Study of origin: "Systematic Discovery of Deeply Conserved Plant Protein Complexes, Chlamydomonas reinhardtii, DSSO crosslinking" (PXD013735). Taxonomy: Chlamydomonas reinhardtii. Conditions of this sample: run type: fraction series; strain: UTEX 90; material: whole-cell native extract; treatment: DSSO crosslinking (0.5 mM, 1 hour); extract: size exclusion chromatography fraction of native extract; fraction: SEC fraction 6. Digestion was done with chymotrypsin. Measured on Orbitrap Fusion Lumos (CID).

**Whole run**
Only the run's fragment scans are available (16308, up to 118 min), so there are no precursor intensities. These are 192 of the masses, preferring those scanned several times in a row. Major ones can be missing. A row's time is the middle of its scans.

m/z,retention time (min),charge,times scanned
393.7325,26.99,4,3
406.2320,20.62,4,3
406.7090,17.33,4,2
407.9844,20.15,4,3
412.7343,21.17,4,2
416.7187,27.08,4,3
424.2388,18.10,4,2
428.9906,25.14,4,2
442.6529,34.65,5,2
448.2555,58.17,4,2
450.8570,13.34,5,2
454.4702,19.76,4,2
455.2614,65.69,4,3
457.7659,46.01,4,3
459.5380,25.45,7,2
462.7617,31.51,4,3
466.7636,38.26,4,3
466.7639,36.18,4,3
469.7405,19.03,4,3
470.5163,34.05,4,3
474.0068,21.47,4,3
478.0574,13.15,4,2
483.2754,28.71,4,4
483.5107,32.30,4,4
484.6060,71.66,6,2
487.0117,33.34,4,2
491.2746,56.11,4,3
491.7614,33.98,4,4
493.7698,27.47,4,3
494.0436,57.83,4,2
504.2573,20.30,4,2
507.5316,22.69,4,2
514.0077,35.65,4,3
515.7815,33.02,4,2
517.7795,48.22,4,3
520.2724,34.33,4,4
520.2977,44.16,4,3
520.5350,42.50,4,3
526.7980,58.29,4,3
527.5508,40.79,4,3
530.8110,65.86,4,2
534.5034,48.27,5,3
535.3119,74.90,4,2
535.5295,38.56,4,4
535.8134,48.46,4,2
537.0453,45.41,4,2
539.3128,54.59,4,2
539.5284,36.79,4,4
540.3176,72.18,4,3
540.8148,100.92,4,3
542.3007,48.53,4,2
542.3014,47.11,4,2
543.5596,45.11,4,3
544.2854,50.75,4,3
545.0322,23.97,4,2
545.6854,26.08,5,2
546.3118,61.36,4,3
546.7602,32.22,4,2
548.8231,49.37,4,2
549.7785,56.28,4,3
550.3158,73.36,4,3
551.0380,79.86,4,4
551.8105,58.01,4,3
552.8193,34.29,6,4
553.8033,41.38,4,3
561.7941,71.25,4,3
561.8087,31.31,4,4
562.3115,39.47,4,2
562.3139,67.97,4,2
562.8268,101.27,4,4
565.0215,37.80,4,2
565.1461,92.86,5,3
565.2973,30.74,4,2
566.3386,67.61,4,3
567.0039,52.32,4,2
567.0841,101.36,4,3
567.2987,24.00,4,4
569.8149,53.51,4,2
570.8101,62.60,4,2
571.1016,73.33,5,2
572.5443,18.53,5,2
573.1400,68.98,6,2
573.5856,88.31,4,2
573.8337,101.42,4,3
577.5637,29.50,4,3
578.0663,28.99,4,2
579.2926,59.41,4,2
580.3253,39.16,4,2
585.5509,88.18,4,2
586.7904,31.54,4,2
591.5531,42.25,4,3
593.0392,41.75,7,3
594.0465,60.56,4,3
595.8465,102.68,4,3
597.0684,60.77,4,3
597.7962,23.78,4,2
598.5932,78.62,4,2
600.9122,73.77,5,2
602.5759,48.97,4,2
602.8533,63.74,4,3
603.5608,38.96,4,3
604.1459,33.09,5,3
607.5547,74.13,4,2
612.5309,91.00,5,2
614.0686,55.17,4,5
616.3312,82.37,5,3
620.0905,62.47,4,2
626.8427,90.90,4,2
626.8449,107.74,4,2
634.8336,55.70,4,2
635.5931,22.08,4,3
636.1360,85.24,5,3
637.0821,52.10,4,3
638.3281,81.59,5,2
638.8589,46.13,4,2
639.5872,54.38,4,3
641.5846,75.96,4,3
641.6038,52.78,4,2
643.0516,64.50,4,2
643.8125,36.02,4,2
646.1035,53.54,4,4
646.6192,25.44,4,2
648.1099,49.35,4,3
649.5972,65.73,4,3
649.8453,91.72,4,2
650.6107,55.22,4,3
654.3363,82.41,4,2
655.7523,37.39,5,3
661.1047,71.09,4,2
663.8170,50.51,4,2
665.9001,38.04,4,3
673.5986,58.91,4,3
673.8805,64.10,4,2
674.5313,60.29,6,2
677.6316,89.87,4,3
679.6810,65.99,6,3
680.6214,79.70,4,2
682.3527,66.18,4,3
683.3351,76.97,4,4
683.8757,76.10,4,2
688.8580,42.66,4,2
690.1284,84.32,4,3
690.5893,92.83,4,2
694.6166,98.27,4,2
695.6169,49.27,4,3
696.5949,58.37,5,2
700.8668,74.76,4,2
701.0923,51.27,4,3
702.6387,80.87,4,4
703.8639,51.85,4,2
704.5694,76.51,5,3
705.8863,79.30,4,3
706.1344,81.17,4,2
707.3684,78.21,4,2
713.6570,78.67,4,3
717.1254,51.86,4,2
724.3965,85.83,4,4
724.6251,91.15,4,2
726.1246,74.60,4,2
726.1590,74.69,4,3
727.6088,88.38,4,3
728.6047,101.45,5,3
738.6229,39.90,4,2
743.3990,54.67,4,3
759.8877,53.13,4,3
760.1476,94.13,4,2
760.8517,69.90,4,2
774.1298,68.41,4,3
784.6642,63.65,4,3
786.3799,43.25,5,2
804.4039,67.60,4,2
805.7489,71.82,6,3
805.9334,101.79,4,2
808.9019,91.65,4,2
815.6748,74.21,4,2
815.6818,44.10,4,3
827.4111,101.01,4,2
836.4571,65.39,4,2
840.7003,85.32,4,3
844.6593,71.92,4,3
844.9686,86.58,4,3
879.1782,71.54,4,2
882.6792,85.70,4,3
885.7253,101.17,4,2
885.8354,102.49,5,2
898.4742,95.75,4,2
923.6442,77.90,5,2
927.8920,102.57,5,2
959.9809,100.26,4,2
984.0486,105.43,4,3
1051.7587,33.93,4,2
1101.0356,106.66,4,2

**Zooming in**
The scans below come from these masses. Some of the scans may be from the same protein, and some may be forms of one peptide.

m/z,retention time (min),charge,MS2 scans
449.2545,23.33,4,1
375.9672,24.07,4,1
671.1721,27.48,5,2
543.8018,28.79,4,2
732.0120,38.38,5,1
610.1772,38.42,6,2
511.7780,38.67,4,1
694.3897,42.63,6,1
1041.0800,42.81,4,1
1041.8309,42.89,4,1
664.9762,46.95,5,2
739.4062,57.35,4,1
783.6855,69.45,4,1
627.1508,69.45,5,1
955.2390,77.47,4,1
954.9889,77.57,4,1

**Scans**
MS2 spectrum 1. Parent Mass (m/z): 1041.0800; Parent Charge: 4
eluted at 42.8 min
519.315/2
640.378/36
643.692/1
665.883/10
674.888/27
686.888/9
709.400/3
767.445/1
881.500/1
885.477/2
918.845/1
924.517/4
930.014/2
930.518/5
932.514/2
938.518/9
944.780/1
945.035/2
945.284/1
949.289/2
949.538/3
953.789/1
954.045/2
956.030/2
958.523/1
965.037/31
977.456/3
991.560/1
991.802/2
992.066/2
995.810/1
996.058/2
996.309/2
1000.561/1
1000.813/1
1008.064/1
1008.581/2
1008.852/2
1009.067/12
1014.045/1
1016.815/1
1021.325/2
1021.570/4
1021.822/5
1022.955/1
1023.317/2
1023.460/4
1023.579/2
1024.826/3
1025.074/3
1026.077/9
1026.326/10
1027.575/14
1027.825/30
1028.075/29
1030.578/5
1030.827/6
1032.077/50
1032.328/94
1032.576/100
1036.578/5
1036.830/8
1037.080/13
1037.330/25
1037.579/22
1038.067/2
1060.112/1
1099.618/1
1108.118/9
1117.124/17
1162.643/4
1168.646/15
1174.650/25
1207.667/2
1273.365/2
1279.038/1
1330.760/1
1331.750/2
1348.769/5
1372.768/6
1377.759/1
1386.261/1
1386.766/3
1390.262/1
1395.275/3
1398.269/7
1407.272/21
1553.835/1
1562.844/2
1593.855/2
Top hit: LGRVVDGLARPVDGKGAVQTKDSRAIESPAPGIVARRSVY
Confidence: 0.60
Runners-up: something unlisted (prob. 0.40)
Explained peaks: b6 at 640.38, y18²⁺ at 965.04, b13²⁺ at 674.89, parent-NH3⁴⁺ M+2 at 1037.33, y34³⁺ at 1174.65, parent-NH3⁴⁺ M+3 at 1037.58, y27²⁺ at 1407.27, b22²⁺ at 1117.12, parent-NH3⁴⁺ M+1 at 1037.08, b13-H2O²⁺ at 665.88, y13²⁺ at 686.89, y27³⁺ at 938.52, b22-H2O²⁺ at 1108.12, parent-NH3⁴⁺ at 1036.83, y27-H2O²⁺ at 1398.27, y13 at 1372.77, parent-H2O⁴⁺ at 1036.58, b13 at 1348.77, b27³⁺ at 930.52, b27²⁺ at 1395.28, b27-NH3²⁺ at 1386.77, y18-H2O²⁺ at 956.03, b19²⁺ at 945.04, y30²⁺ at 1562.84, b10²⁺ at 519.32, b13-NH3 at 1331.75, b26²⁺ at 1330.76, y30-H2O²⁺ at 1553.84, y19-NH3²⁺ at 1014.05, b27-H2O²⁺ at 1386.26, b15²⁺ at 767.45, y18³⁺ at 643.69, y37³⁺ at 1279.04

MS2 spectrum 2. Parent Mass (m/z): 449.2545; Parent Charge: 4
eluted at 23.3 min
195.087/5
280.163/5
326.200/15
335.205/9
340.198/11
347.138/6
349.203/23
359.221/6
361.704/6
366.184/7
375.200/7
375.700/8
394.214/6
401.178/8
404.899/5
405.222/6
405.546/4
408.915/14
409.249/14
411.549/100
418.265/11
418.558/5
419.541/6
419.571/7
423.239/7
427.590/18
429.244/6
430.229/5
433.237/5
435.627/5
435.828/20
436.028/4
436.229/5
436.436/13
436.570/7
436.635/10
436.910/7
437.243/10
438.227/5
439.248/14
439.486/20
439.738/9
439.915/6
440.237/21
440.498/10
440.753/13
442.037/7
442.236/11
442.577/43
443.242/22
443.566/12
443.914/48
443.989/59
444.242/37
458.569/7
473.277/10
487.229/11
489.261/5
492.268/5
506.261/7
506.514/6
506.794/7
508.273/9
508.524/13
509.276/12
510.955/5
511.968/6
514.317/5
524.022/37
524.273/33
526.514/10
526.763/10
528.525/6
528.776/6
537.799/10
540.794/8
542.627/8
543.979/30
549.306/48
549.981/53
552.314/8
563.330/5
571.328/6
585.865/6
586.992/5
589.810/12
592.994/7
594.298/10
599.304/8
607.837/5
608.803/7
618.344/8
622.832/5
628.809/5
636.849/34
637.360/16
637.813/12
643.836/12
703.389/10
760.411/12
Top hit: unidentified

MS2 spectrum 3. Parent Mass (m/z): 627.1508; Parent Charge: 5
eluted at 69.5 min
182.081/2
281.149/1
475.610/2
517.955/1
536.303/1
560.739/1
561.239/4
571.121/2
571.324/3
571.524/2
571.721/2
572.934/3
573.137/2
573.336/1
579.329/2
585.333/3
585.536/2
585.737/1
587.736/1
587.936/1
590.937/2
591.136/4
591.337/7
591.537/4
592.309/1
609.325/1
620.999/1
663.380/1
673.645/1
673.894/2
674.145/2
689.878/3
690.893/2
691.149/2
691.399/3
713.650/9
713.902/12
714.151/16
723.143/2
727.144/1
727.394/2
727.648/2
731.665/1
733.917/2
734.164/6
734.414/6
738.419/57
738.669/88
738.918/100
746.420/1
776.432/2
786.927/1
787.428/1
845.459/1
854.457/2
Top hit: IIGDRQTGKTAIAVDTILNQKGKGVIC(cam)VY
Confidence: 0.90
Explained peaks: y12²⁺ at 689.88, b17³⁺ at 585.33, b11²⁺ at 571.32, y1 at 182.08, b14³⁺ at 475.61, y15²⁺ at 854.46, y13²⁺ at 746.42, b13²⁺ at 663.38, y2 at 281.15, y15-H2O²⁺ at 845.46

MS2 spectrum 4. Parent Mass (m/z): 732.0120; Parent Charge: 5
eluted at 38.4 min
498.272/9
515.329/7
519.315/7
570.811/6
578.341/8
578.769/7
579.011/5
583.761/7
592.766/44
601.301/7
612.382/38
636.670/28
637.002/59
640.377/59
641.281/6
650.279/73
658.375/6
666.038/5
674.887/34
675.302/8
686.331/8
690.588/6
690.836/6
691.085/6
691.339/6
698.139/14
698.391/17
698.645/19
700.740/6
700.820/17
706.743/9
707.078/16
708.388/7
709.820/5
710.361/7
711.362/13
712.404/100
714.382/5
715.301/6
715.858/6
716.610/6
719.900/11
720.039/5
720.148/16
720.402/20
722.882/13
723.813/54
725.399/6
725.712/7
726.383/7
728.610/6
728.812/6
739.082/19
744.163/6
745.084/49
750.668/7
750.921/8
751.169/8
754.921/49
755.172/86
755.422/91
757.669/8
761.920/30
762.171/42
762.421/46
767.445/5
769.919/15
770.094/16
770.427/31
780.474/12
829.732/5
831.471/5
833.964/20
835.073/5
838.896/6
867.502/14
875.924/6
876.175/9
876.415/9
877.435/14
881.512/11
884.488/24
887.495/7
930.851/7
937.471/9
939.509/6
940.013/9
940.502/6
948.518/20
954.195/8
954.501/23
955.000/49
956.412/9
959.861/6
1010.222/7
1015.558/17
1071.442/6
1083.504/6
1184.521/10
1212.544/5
Top hit: LGRVVDGLARPVDGKGAVQTKDSRAIESPAPGIVAR
Confidence: 0.90
Explained peaks: y14²⁺ at 712.40, b6 at 640.38, b22³⁺ at 745.08, y6 at 612.38, b13²⁺ at 674.89, y23³⁺ M+1 at 770.43, y17²⁺ at 884.49, y16²⁺ at 833.96, y18²⁺ at 948.52, b30³⁺ at 1015.56, b21³⁺ M+1 at 707.08, y23³⁺ at 770.09, y15²⁺ at 769.92, y9 at 867.50, y8 at 780.47, b9 at 881.51, y18-NH3²⁺ at 940.01, b21³⁺ at 706.74, y5 at 515.33, y21³⁺ at 708.39, b10²⁺ at 519.32, b26³⁺ at 887.50, parent-NH3⁵⁺ M+1 at 728.81, parent-NH3⁵⁺ at 728.61, y18-H2O²⁺ at 939.51, b15²⁺ at 767.45, b17²⁺ at 831.47

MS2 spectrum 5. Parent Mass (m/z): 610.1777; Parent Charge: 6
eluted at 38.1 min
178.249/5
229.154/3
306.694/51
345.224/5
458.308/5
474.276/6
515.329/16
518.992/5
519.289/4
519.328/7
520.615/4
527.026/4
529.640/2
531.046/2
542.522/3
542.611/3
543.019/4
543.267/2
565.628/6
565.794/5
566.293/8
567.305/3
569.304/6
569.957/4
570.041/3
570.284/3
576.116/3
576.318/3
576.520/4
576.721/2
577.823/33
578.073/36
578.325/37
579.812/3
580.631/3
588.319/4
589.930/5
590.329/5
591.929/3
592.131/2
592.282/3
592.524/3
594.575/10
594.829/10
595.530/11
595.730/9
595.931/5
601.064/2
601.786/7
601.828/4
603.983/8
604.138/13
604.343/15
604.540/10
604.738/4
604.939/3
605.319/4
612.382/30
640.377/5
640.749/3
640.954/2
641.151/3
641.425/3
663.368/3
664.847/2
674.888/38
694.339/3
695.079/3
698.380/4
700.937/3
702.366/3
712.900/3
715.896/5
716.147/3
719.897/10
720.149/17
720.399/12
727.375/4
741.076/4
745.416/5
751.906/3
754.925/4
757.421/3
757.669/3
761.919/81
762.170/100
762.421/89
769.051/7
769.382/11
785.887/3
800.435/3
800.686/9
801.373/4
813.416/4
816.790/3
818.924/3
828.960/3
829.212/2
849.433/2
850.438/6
Same neutral mass as scan 4, in a different charge state and at about the same time. Shared peaks include that scan's b6, b13²⁺, y5 and y6.
Top hit: LGRVVDGLARPVDGKGAVQTKDSRAIESPAPGIVAR
Confidence: 0.60
Runners-up: something unlisted (prob. 0.40)
Explained peaks: y6²⁺ at 306.69, b13²⁺ at 674.89, y6 at 612.38, y5 at 515.33, y3 at 345.22, b6 at 640.38, y4 at 458.31

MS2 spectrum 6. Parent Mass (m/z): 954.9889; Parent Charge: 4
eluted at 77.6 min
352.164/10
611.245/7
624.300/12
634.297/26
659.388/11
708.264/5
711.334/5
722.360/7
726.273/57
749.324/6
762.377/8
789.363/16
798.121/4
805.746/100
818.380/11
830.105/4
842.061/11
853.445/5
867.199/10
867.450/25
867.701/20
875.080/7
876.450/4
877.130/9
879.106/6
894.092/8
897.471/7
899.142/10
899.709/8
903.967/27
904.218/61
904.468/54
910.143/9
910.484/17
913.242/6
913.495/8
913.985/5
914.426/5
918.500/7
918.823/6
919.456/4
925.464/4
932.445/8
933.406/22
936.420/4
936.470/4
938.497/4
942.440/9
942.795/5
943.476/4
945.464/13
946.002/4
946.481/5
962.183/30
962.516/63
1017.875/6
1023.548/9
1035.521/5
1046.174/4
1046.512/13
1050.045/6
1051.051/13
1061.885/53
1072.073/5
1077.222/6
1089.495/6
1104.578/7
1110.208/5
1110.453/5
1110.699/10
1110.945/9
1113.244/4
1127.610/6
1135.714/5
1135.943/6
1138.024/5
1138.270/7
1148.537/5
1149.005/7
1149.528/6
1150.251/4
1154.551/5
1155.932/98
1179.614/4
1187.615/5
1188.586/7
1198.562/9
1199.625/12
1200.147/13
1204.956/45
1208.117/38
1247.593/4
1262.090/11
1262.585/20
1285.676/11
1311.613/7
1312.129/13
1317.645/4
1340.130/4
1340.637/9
Top hit: GPVVHRENWGDPVPPRPPILDTGAAVRPSDPGQFW
Confidence: 0.90
Explained peaks: b33³⁺ at 1155.93, b27³⁺ M+1 at 962.52, b30³⁺ at 1061.89, b34³⁺ at 1204.96, b27³⁺ at 962.18, y5 at 634.30, y8 at 933.41, b26³⁺ M+1 at 910.48, b19²⁺ at 1051.05, b11²⁺ at 624.30, y24²⁺ at 1285.68, y2 at 352.16, b29³⁺ at 1023.55, b25³⁺ at 877.13, b26³⁺ at 910.14, b14-NH3²⁺ at 762.38, b13²⁺ at 722.36, b16²⁺ at 897.47, y10 at 1188.59, y9 at 1089.50, y6 at 749.32, y22²⁺ at 1187.62, b24³⁺ at 853.45, b32³⁺ at 1113.24, b11 at 1247.59, b17²⁺ at 946.00

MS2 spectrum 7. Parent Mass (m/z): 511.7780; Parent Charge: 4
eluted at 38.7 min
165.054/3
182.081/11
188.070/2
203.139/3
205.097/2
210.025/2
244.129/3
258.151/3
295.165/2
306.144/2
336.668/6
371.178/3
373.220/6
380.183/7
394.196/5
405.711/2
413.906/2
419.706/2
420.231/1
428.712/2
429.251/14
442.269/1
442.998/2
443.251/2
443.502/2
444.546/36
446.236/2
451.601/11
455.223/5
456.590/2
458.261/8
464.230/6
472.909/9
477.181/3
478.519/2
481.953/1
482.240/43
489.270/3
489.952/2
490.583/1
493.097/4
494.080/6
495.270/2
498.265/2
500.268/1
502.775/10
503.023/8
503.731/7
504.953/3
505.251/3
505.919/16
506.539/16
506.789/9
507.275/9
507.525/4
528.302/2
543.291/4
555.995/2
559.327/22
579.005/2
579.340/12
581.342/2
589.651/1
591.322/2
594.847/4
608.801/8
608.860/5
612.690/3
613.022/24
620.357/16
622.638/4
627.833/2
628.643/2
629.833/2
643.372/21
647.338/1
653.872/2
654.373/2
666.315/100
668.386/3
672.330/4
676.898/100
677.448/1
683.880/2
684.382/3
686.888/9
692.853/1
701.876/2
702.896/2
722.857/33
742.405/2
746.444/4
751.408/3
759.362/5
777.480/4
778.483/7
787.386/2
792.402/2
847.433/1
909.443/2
Top hit: DSRAIESPAPGIVARRSVY
Confidence: 0.90
Explained peaks: y10²⁺ at 559.33, y12²⁺ at 643.37, y12³⁺ at 429.25, y1 at 182.08, y13²⁺ at 686.89, parent-H2O⁴⁺ at 507.28, y13³⁺ at 458.26, b7²⁺ at 380.18, y10³⁺ at 373.22, b6²⁺ at 336.67, b9²⁺ at 464.23, b9-H2O²⁺ at 455.22, b7 at 759.36, parent-NH3⁴⁺ at 507.53, y11²⁺ at 594.85, b5 at 543.29, b6 at 672.33, b7-H2O²⁺ at 371.18, b8-H2O²⁺ at 419.71, y14-H2O²⁺ at 742.41, b9-H2O at 909.44, b8²⁺ at 428.71, b13²⁺ at 647.34

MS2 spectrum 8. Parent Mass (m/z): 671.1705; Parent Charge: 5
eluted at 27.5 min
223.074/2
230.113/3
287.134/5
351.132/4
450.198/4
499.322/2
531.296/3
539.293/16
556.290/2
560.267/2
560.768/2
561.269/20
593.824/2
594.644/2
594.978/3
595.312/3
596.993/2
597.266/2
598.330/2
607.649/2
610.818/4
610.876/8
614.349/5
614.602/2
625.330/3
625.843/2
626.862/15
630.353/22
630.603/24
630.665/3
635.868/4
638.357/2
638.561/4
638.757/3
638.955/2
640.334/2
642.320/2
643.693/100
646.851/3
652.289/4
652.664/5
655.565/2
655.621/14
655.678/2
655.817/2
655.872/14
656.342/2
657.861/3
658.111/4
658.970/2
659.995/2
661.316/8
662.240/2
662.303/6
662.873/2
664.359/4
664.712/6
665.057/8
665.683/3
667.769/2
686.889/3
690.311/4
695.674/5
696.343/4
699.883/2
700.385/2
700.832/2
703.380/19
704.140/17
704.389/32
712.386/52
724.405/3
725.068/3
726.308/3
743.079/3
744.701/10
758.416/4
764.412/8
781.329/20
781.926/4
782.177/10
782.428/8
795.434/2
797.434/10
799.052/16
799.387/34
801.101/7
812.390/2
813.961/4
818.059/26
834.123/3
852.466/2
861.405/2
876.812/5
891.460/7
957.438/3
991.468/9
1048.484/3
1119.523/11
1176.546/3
Top hit: ARPVDGKGAVQTKDSRAIESPAPGIVARRSVY
Confidence: 0.60
Runners-up: something unlisted (prob. 0.40)
Explained peaks: y18³⁺ at 643.69, b14²⁺ at 712.39, b14-H2O²⁺ at 703.38, b5 at 539.29, y22³⁺ at 801.10, y25³⁺ at 876.81, y21³⁺ at 758.42, b7 at 724.41, b11-H2O²⁺ at 531.30, y13²⁺ at 686.89, y23³⁺ at 834.12, parent-NH3⁵⁺ at 667.77, b9 at 852.47

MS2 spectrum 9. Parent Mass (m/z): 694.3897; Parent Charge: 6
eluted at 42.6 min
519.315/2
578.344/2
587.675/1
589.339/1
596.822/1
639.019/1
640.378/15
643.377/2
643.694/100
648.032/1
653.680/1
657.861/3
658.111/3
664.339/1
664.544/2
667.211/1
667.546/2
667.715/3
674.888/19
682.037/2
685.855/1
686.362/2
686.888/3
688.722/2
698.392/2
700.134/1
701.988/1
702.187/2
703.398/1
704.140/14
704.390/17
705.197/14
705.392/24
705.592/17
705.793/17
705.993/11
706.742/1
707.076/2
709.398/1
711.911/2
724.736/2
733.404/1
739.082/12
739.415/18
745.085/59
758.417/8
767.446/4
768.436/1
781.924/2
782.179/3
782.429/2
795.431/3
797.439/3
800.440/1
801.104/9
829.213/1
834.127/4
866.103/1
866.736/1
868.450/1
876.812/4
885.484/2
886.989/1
Relative to scan 4, this peptide measures about 505.27 Da heavier. The peaks in common include that scan's b6, b10²⁺, b13²⁺, b15²⁺, b21³⁺ and b22³⁺. Moved by the same mass, divided by the ion's charge: scan 4's y21³⁺ to 876.81 (y25³⁺ here).
Top hit: LGRVVDGLARPVDGKGAVQTKDSRAIESPAPGIVARRSVY
Confidence: 0.90
Explained peaks: y18³⁺ at 643.69, b22³⁺ at 745.09, b13²⁺ at 674.89, b6 at 640.38, y22³⁺ at 801.10, y21³⁺ at 758.42, b15²⁺ at 767.45, y25³⁺ at 876.81, y23³⁺ at 834.13, y13²⁺ at 686.89, b10²⁺ at 519.32, b21³⁺ M+1 at 707.08, y20³⁺ at 724.74, y19³⁺ at 682.04, y12²⁺ at 643.38, y6-H2O at 733.40, b21³⁺ at 706.74, b14²⁺ at 703.40, b18³⁺ at 587.68

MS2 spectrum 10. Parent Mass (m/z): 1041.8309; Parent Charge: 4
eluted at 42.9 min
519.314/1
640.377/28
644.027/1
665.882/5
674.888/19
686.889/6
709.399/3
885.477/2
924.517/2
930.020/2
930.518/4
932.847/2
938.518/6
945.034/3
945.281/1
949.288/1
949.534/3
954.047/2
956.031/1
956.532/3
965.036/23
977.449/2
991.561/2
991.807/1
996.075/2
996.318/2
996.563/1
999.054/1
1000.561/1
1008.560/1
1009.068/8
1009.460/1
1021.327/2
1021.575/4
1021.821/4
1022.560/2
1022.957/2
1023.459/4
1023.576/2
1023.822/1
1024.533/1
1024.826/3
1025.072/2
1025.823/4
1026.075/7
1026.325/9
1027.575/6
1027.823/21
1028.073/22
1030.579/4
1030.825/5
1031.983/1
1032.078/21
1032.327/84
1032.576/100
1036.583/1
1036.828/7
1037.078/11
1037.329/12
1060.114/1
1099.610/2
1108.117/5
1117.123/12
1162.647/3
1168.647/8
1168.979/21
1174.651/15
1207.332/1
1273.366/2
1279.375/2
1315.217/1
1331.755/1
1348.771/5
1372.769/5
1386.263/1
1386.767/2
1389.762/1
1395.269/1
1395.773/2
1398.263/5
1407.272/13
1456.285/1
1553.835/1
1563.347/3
Top hit: LGRVVDGLARPVDGKGAVQTKDSRAIESPAPGIVARRSVY with an M+3 precursor
Confidence: 0.60
Runners-up: something unlisted (prob. 0.40)
Explained peaks: b6 at 640.38, y18²⁺ at 965.04, b13²⁺ at 674.89, y34³⁺ at 1174.65, y27²⁺ at 1407.27, parent-NH3⁴⁺ M+2 at 1037.33, b22²⁺ at 1117.12, parent-NH3⁴⁺ M+1 at 1037.08, parent-NH3⁴⁺ at 1036.83, y13²⁺ at 686.89, y27³⁺ at 938.52, b22-H2O²⁺ at 1108.12, b13-H2O²⁺ at 665.88, b13 at 1348.77, y27-H2O²⁺ at 1398.26, y13 at 1372.77, b27³⁺ at 930.52, y18-NH3²⁺ at 956.53, b19²⁺ at 945.03, b27-NH3²⁺ at 1386.77, b27²⁺ M+1 at 1395.77, b10²⁺ at 519.31, y18-H2O²⁺ at 956.03, parent-H2O⁴⁺ at 1036.58, b27²⁺ at 1395.27, y28-NH3²⁺ at 1456.29, b27-H2O²⁺ at 1386.26, y30-H2O²⁺ at 1553.84

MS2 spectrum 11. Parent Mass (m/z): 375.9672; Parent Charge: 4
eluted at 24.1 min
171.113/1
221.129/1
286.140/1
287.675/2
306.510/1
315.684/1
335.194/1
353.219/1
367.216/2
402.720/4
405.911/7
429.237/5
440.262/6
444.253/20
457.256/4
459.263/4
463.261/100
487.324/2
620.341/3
Top hit: LGDGLKITEGSRVR
Confidence: 0.90
Explained peaks: y13³⁺ at 463.26, y12³⁺ at 444.25, y11³⁺ at 405.91, y8²⁺ at 459.26, y7²⁺ at 402.72, y5²⁺ at 287.68, b2 at 171.11, y8³⁺ at 306.51, b3 at 286.14

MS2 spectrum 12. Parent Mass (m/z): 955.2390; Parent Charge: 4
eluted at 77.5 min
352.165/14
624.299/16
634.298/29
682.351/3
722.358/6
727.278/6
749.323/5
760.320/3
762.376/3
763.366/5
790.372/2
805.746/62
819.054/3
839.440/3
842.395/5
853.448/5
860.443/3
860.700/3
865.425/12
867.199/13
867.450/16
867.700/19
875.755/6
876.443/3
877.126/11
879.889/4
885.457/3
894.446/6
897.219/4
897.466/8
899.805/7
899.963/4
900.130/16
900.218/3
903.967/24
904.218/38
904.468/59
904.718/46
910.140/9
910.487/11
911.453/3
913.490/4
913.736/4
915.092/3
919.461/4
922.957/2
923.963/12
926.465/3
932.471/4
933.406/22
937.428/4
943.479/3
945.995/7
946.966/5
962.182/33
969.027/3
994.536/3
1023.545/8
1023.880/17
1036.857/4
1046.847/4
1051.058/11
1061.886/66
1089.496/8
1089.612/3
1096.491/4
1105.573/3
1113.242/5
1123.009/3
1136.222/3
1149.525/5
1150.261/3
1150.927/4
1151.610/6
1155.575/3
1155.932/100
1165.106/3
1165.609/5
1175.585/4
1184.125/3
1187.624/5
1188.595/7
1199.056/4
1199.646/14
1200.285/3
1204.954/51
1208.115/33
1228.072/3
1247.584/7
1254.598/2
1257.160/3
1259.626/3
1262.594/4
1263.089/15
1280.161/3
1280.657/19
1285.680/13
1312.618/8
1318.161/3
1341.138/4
Top hit: GPVVHRENWGDPVPPRPPILDTGAAVRPSDPGQFW with an M+1 precursor
Confidence: 0.99
Explained peaks: b33³⁺ at 1155.93, b30³⁺ at 1061.89, b34³⁺ at 1204.95, b27³⁺ at 962.18, y5 at 634.30, y8 at 933.41, b29³⁺ M+1 at 1023.88, b11²⁺ at 624.30, y2 at 352.17, y24²⁺ at 1285.68, b19²⁺ at 1051.06, b25³⁺ at 877.13, b26³⁺ at 910.14, y9 at 1089.50, b29³⁺ at 1023.55, b16²⁺ at 897.47, y10 at 1188.60, b17²⁺ at 946.00, b11 at 1247.58, b13²⁺ at 722.36, b32³⁺ at 1113.24, b24³⁺ at 853.45, y6 at 749.32, b21²⁺ M+1 at 1165.61, y22²⁺ at 1187.62, b14-NH3²⁺ at 762.38, b21²⁺ at 1165.11, y31³⁺ at 1155.58, y11 at 1259.63

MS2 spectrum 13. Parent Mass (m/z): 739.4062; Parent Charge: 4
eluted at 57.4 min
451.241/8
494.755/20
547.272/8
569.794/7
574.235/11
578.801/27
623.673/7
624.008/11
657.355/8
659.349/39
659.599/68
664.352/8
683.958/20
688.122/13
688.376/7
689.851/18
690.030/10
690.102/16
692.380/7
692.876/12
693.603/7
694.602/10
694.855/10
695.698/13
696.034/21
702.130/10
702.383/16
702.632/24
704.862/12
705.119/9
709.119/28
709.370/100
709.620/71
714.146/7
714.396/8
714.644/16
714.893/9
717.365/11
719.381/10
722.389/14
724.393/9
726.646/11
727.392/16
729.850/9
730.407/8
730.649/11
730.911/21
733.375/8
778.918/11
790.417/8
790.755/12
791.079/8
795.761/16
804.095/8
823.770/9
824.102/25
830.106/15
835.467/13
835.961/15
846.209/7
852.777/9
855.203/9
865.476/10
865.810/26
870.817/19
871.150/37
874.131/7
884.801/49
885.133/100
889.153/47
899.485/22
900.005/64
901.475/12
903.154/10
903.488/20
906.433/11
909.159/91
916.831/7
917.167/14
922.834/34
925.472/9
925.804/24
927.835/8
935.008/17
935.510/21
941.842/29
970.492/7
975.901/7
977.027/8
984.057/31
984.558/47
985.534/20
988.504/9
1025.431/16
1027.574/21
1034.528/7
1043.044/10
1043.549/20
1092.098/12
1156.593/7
Top hit: TKDSRAIESPAPGIVARRSVYEPLATGL
Confidence: 0.90
Explained peaks: y26³⁺ at 909.16, y17²⁺ at 900.01, y19²⁺ M+1 at 984.56, b25³⁺ at 889.15, b6 at 659.35, y25³⁺ M+1 at 871.15, b26³⁺ at 922.83, y19²⁺ at 984.06, b27³⁺ at 941.84, b11²⁺ at 578.80, b24³⁺ M+1 at 865.81, y20²⁺ at 1027.57, b9²⁺ at 494.76, parent³⁺ at 985.53, y25³⁺ at 870.82, y27⁴⁺ M+2 at 714.64, y21²⁺ at 1092.10, b8 at 901.48, b24³⁺ at 865.48, y27⁴⁺ M+3 at 714.89, b9 at 988.50, y27⁴⁺ M+1 at 714.40, b8²⁺ at 451.24, y27⁴⁺ at 714.15, b11 at 1156.59, b9-H2O at 970.49, b11-H2O²⁺ at 569.79

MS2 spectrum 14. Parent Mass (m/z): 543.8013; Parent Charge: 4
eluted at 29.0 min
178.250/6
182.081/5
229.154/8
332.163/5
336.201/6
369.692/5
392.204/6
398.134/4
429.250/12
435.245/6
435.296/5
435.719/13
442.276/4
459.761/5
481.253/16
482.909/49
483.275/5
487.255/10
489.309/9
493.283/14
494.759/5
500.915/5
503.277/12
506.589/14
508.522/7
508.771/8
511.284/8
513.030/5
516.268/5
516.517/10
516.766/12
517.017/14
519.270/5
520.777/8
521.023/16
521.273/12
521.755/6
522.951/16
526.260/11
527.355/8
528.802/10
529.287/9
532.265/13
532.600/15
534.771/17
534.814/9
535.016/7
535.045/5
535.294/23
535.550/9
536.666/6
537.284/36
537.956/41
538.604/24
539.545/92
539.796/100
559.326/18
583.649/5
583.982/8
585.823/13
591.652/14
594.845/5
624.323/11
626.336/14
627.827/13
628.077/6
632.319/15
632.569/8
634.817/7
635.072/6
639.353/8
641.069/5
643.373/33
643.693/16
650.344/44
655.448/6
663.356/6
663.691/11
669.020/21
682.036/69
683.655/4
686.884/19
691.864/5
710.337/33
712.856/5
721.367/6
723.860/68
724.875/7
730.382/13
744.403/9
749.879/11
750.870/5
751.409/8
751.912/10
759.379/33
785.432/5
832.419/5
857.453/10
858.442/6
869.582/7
Against scan 7, this peptide measures about 128.09 Da heavier. Shared peaks include that scan's y1, y10²⁺, y11²⁺, y12²⁺, y12³⁺ and y13²⁺.
Top hit: KDSRAIESPAPGIVARRSVY
Confidence: 0.99
Explained peaks: parent-NH3⁴⁺ M+1 at 539.80, parent-NH3⁴⁺ at 539.55, y19³⁺ at 682.04, y12²⁺ at 643.37, y13²⁺ at 686.88, y10²⁺ at 559.33, y18³⁺ at 643.69, b8-NH3²⁺ at 435.72, y12³⁺ at 429.25, y5-NH3 at 663.36, b7-NH3²⁺ at 392.20, y1 at 182.08, y11²⁺ at 594.85, b10-H2O²⁺ at 519.27

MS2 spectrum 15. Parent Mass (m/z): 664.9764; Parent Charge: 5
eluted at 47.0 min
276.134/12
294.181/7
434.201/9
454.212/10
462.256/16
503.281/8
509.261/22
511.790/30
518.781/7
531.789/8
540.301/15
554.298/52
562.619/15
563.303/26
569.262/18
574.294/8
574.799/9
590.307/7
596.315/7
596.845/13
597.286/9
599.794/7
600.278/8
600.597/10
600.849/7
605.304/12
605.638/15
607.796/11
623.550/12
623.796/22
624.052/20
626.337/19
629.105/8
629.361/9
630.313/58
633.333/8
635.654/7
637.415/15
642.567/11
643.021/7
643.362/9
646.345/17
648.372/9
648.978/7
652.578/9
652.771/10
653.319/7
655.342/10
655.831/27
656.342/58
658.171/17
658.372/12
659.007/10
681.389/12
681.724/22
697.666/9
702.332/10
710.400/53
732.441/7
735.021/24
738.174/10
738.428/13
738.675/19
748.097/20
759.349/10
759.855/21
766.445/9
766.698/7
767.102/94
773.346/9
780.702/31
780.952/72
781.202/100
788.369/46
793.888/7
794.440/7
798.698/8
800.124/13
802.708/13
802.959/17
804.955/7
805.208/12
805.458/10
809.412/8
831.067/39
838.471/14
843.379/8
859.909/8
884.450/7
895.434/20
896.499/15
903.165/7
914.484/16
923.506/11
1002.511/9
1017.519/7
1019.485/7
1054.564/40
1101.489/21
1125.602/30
Top hit: NSGLRPAINVGISVSRVGSAAQPKAM(ox)KQVAGKL
Confidence: 0.60
Runners-up: something unlisted (prob. 0.40)
Explained peaks: y23³⁺ at 767.10, y21³⁺ at 710.40, b10²⁺ at 511.79, y20³⁺ M+1 at 681.72, y22³⁺ at 748.10, b9²⁺ at 462.26, b11²⁺ at 540.30, b12²⁺ at 596.85, y24³⁺ at 800.12, y20³⁺ at 681.39, b9 at 923.51, y19³⁺ at 648.37, b10-NH3²⁺ at 503.28, b11-NH3²⁺ at 531.79

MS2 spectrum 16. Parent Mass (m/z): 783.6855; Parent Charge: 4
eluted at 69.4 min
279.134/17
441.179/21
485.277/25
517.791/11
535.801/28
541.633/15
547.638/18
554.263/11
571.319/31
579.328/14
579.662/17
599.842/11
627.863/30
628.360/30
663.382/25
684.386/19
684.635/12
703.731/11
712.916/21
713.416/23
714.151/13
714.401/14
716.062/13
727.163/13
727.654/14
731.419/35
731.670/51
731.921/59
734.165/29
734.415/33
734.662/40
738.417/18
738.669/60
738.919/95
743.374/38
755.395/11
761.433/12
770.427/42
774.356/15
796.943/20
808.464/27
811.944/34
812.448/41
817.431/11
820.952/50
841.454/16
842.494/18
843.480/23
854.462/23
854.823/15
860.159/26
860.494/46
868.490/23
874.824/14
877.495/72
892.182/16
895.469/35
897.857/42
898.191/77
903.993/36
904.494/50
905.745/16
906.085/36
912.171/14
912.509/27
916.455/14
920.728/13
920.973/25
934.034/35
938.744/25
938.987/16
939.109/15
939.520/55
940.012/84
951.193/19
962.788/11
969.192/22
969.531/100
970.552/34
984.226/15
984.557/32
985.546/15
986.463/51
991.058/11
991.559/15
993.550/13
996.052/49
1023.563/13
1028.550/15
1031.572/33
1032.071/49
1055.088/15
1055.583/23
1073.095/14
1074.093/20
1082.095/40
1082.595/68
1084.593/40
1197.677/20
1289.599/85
The same neutral mass as scan 3, at another charge and at about the same time. Shared peaks include that scan's b11²⁺, b13²⁺ and y15²⁺.
Top hit: IIGDRQTGKTAIAVDTILNQKGKGVIC(cam)VY
Confidence: 0.99
Explained peaks: b26³⁺ M+1 at 898.19, b17²⁺ at 877.50, y20²⁺ M+1 at 1082.60, y17²⁺ at 939.52, y16²⁺ M+1 at 904.49, b16²⁺ at 820.95, y19²⁺ M+1 at 1032.07, y18²⁺ at 996.05, b25³⁺ M+1 at 860.49, b26³⁺ at 897.86, b15²⁺ at 770.43, b16-NH3²⁺ at 812.45, y20²⁺ at 1082.10, y16²⁺ at 903.99, y8 at 895.47, b18²⁺ at 934.03, b16-H2O²⁺ at 811.94, y19²⁺ at 1031.57, b28³⁺ M+1 at 984.56, b11²⁺ at 571.32, b12²⁺ M+1 at 628.36, b12²⁺ at 627.86, b10²⁺ at 535.80, b25³⁺ at 860.16, b13²⁺ at 663.38, b9²⁺ at 485.28, y15²⁺ at 854.46, b14²⁺ M+1 at 713.42, b20²⁺ M+1 at 1055.58, b17-H2O²⁺ at 868.49, y27³⁺ at 969.19, b14²⁺ at 712.92, y3 at 441.18, y14²⁺ at 796.94, b27³⁺ at 951.19, b16³⁺ at 547.64, b8 at 841.45, b28³⁺ at 984.23, b20²⁺ at 1055.09, b19²⁺ M+1 at 991.56, y20-H2O²⁺ at 1073.10, y9 at 1023.56, y4 at 554.26, b20³⁺ at 703.73, b19²⁺ at 991.06

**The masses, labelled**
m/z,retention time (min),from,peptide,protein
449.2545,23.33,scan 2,unknown,-
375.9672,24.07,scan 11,LGDGLKITEGSRVR,atpA
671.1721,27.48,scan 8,ARPVDGKGAVQTKDSRAIESPAPGIVARRSVY (uncertain),"atpA, if the peptide is right"
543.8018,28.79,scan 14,KDSRAIESPAPGIVARRSVY,atpA
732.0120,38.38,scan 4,LGRVVDGLARPVDGKGAVQTKDSRAIESPAPGIVAR,atpA
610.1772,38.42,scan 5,LGRVVDGLARPVDGKGAVQTKDSRAIESPAPGIVAR (uncertain),"atpA, if the peptide is right"
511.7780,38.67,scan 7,DSRAIESPAPGIVARRSVY,atpA
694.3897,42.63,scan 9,LGRVVDGLARPVDGKGAVQTKDSRAIESPAPGIVARRSVY,atpA
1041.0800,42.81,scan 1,LGRVVDGLARPVDGKGAVQTKDSRAIESPAPGIVARRSVY (uncertain),"atpA, if the peptide is right"
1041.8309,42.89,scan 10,LGRVVDGLARPVDGKGAVQTKDSRAIESPAPGIVARRSVY with an M+3 precursor (uncertain),"atpA, if the peptide is right"
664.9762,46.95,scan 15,NSGLRPAINVGISVSRVGSAAQPKAM(ox)KQVAGKL (uncertain),"atpA, if the peptide is right"
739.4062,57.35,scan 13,TKDSRAIESPAPGIVARRSVYEPLATGL,atpA
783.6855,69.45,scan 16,IIGDRQTGKTAIAVDTILNQKGKGVIC(cam)VY,atpA
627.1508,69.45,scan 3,IIGDRQTGKTAIAVDTILNQKGKGVIC(cam)VY,atpA
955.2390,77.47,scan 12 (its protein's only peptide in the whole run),GPVVHRENWGDPVPPRPPILDTGAAVRPSDPGQFW with an M+1 precursor,Mitochondrial NADH:ubiquinone oxidoreductase 23 kDa subunit (Q6QAY4) (rests on one peptide)
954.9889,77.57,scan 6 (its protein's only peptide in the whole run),GPVVHRENWGDPVPPRPPILDTGAAVRPSDPGQFW,Mitochondrial NADH:ubiquinone oxidoreductase 23 kDa subunit (Q6QAY4) (rests on one peptide)

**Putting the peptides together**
- Scans 3, 4, 7, 9, 11, 13, 14 and 16: 7 peptides of ATP synthase subunit alpha, chloroplastic (atpA, P26526). These scans cover residues 77-90, 105-151 and 168-196 of its 508 residues. Scans 1, 5, 8, 10 and 15 may belong here too.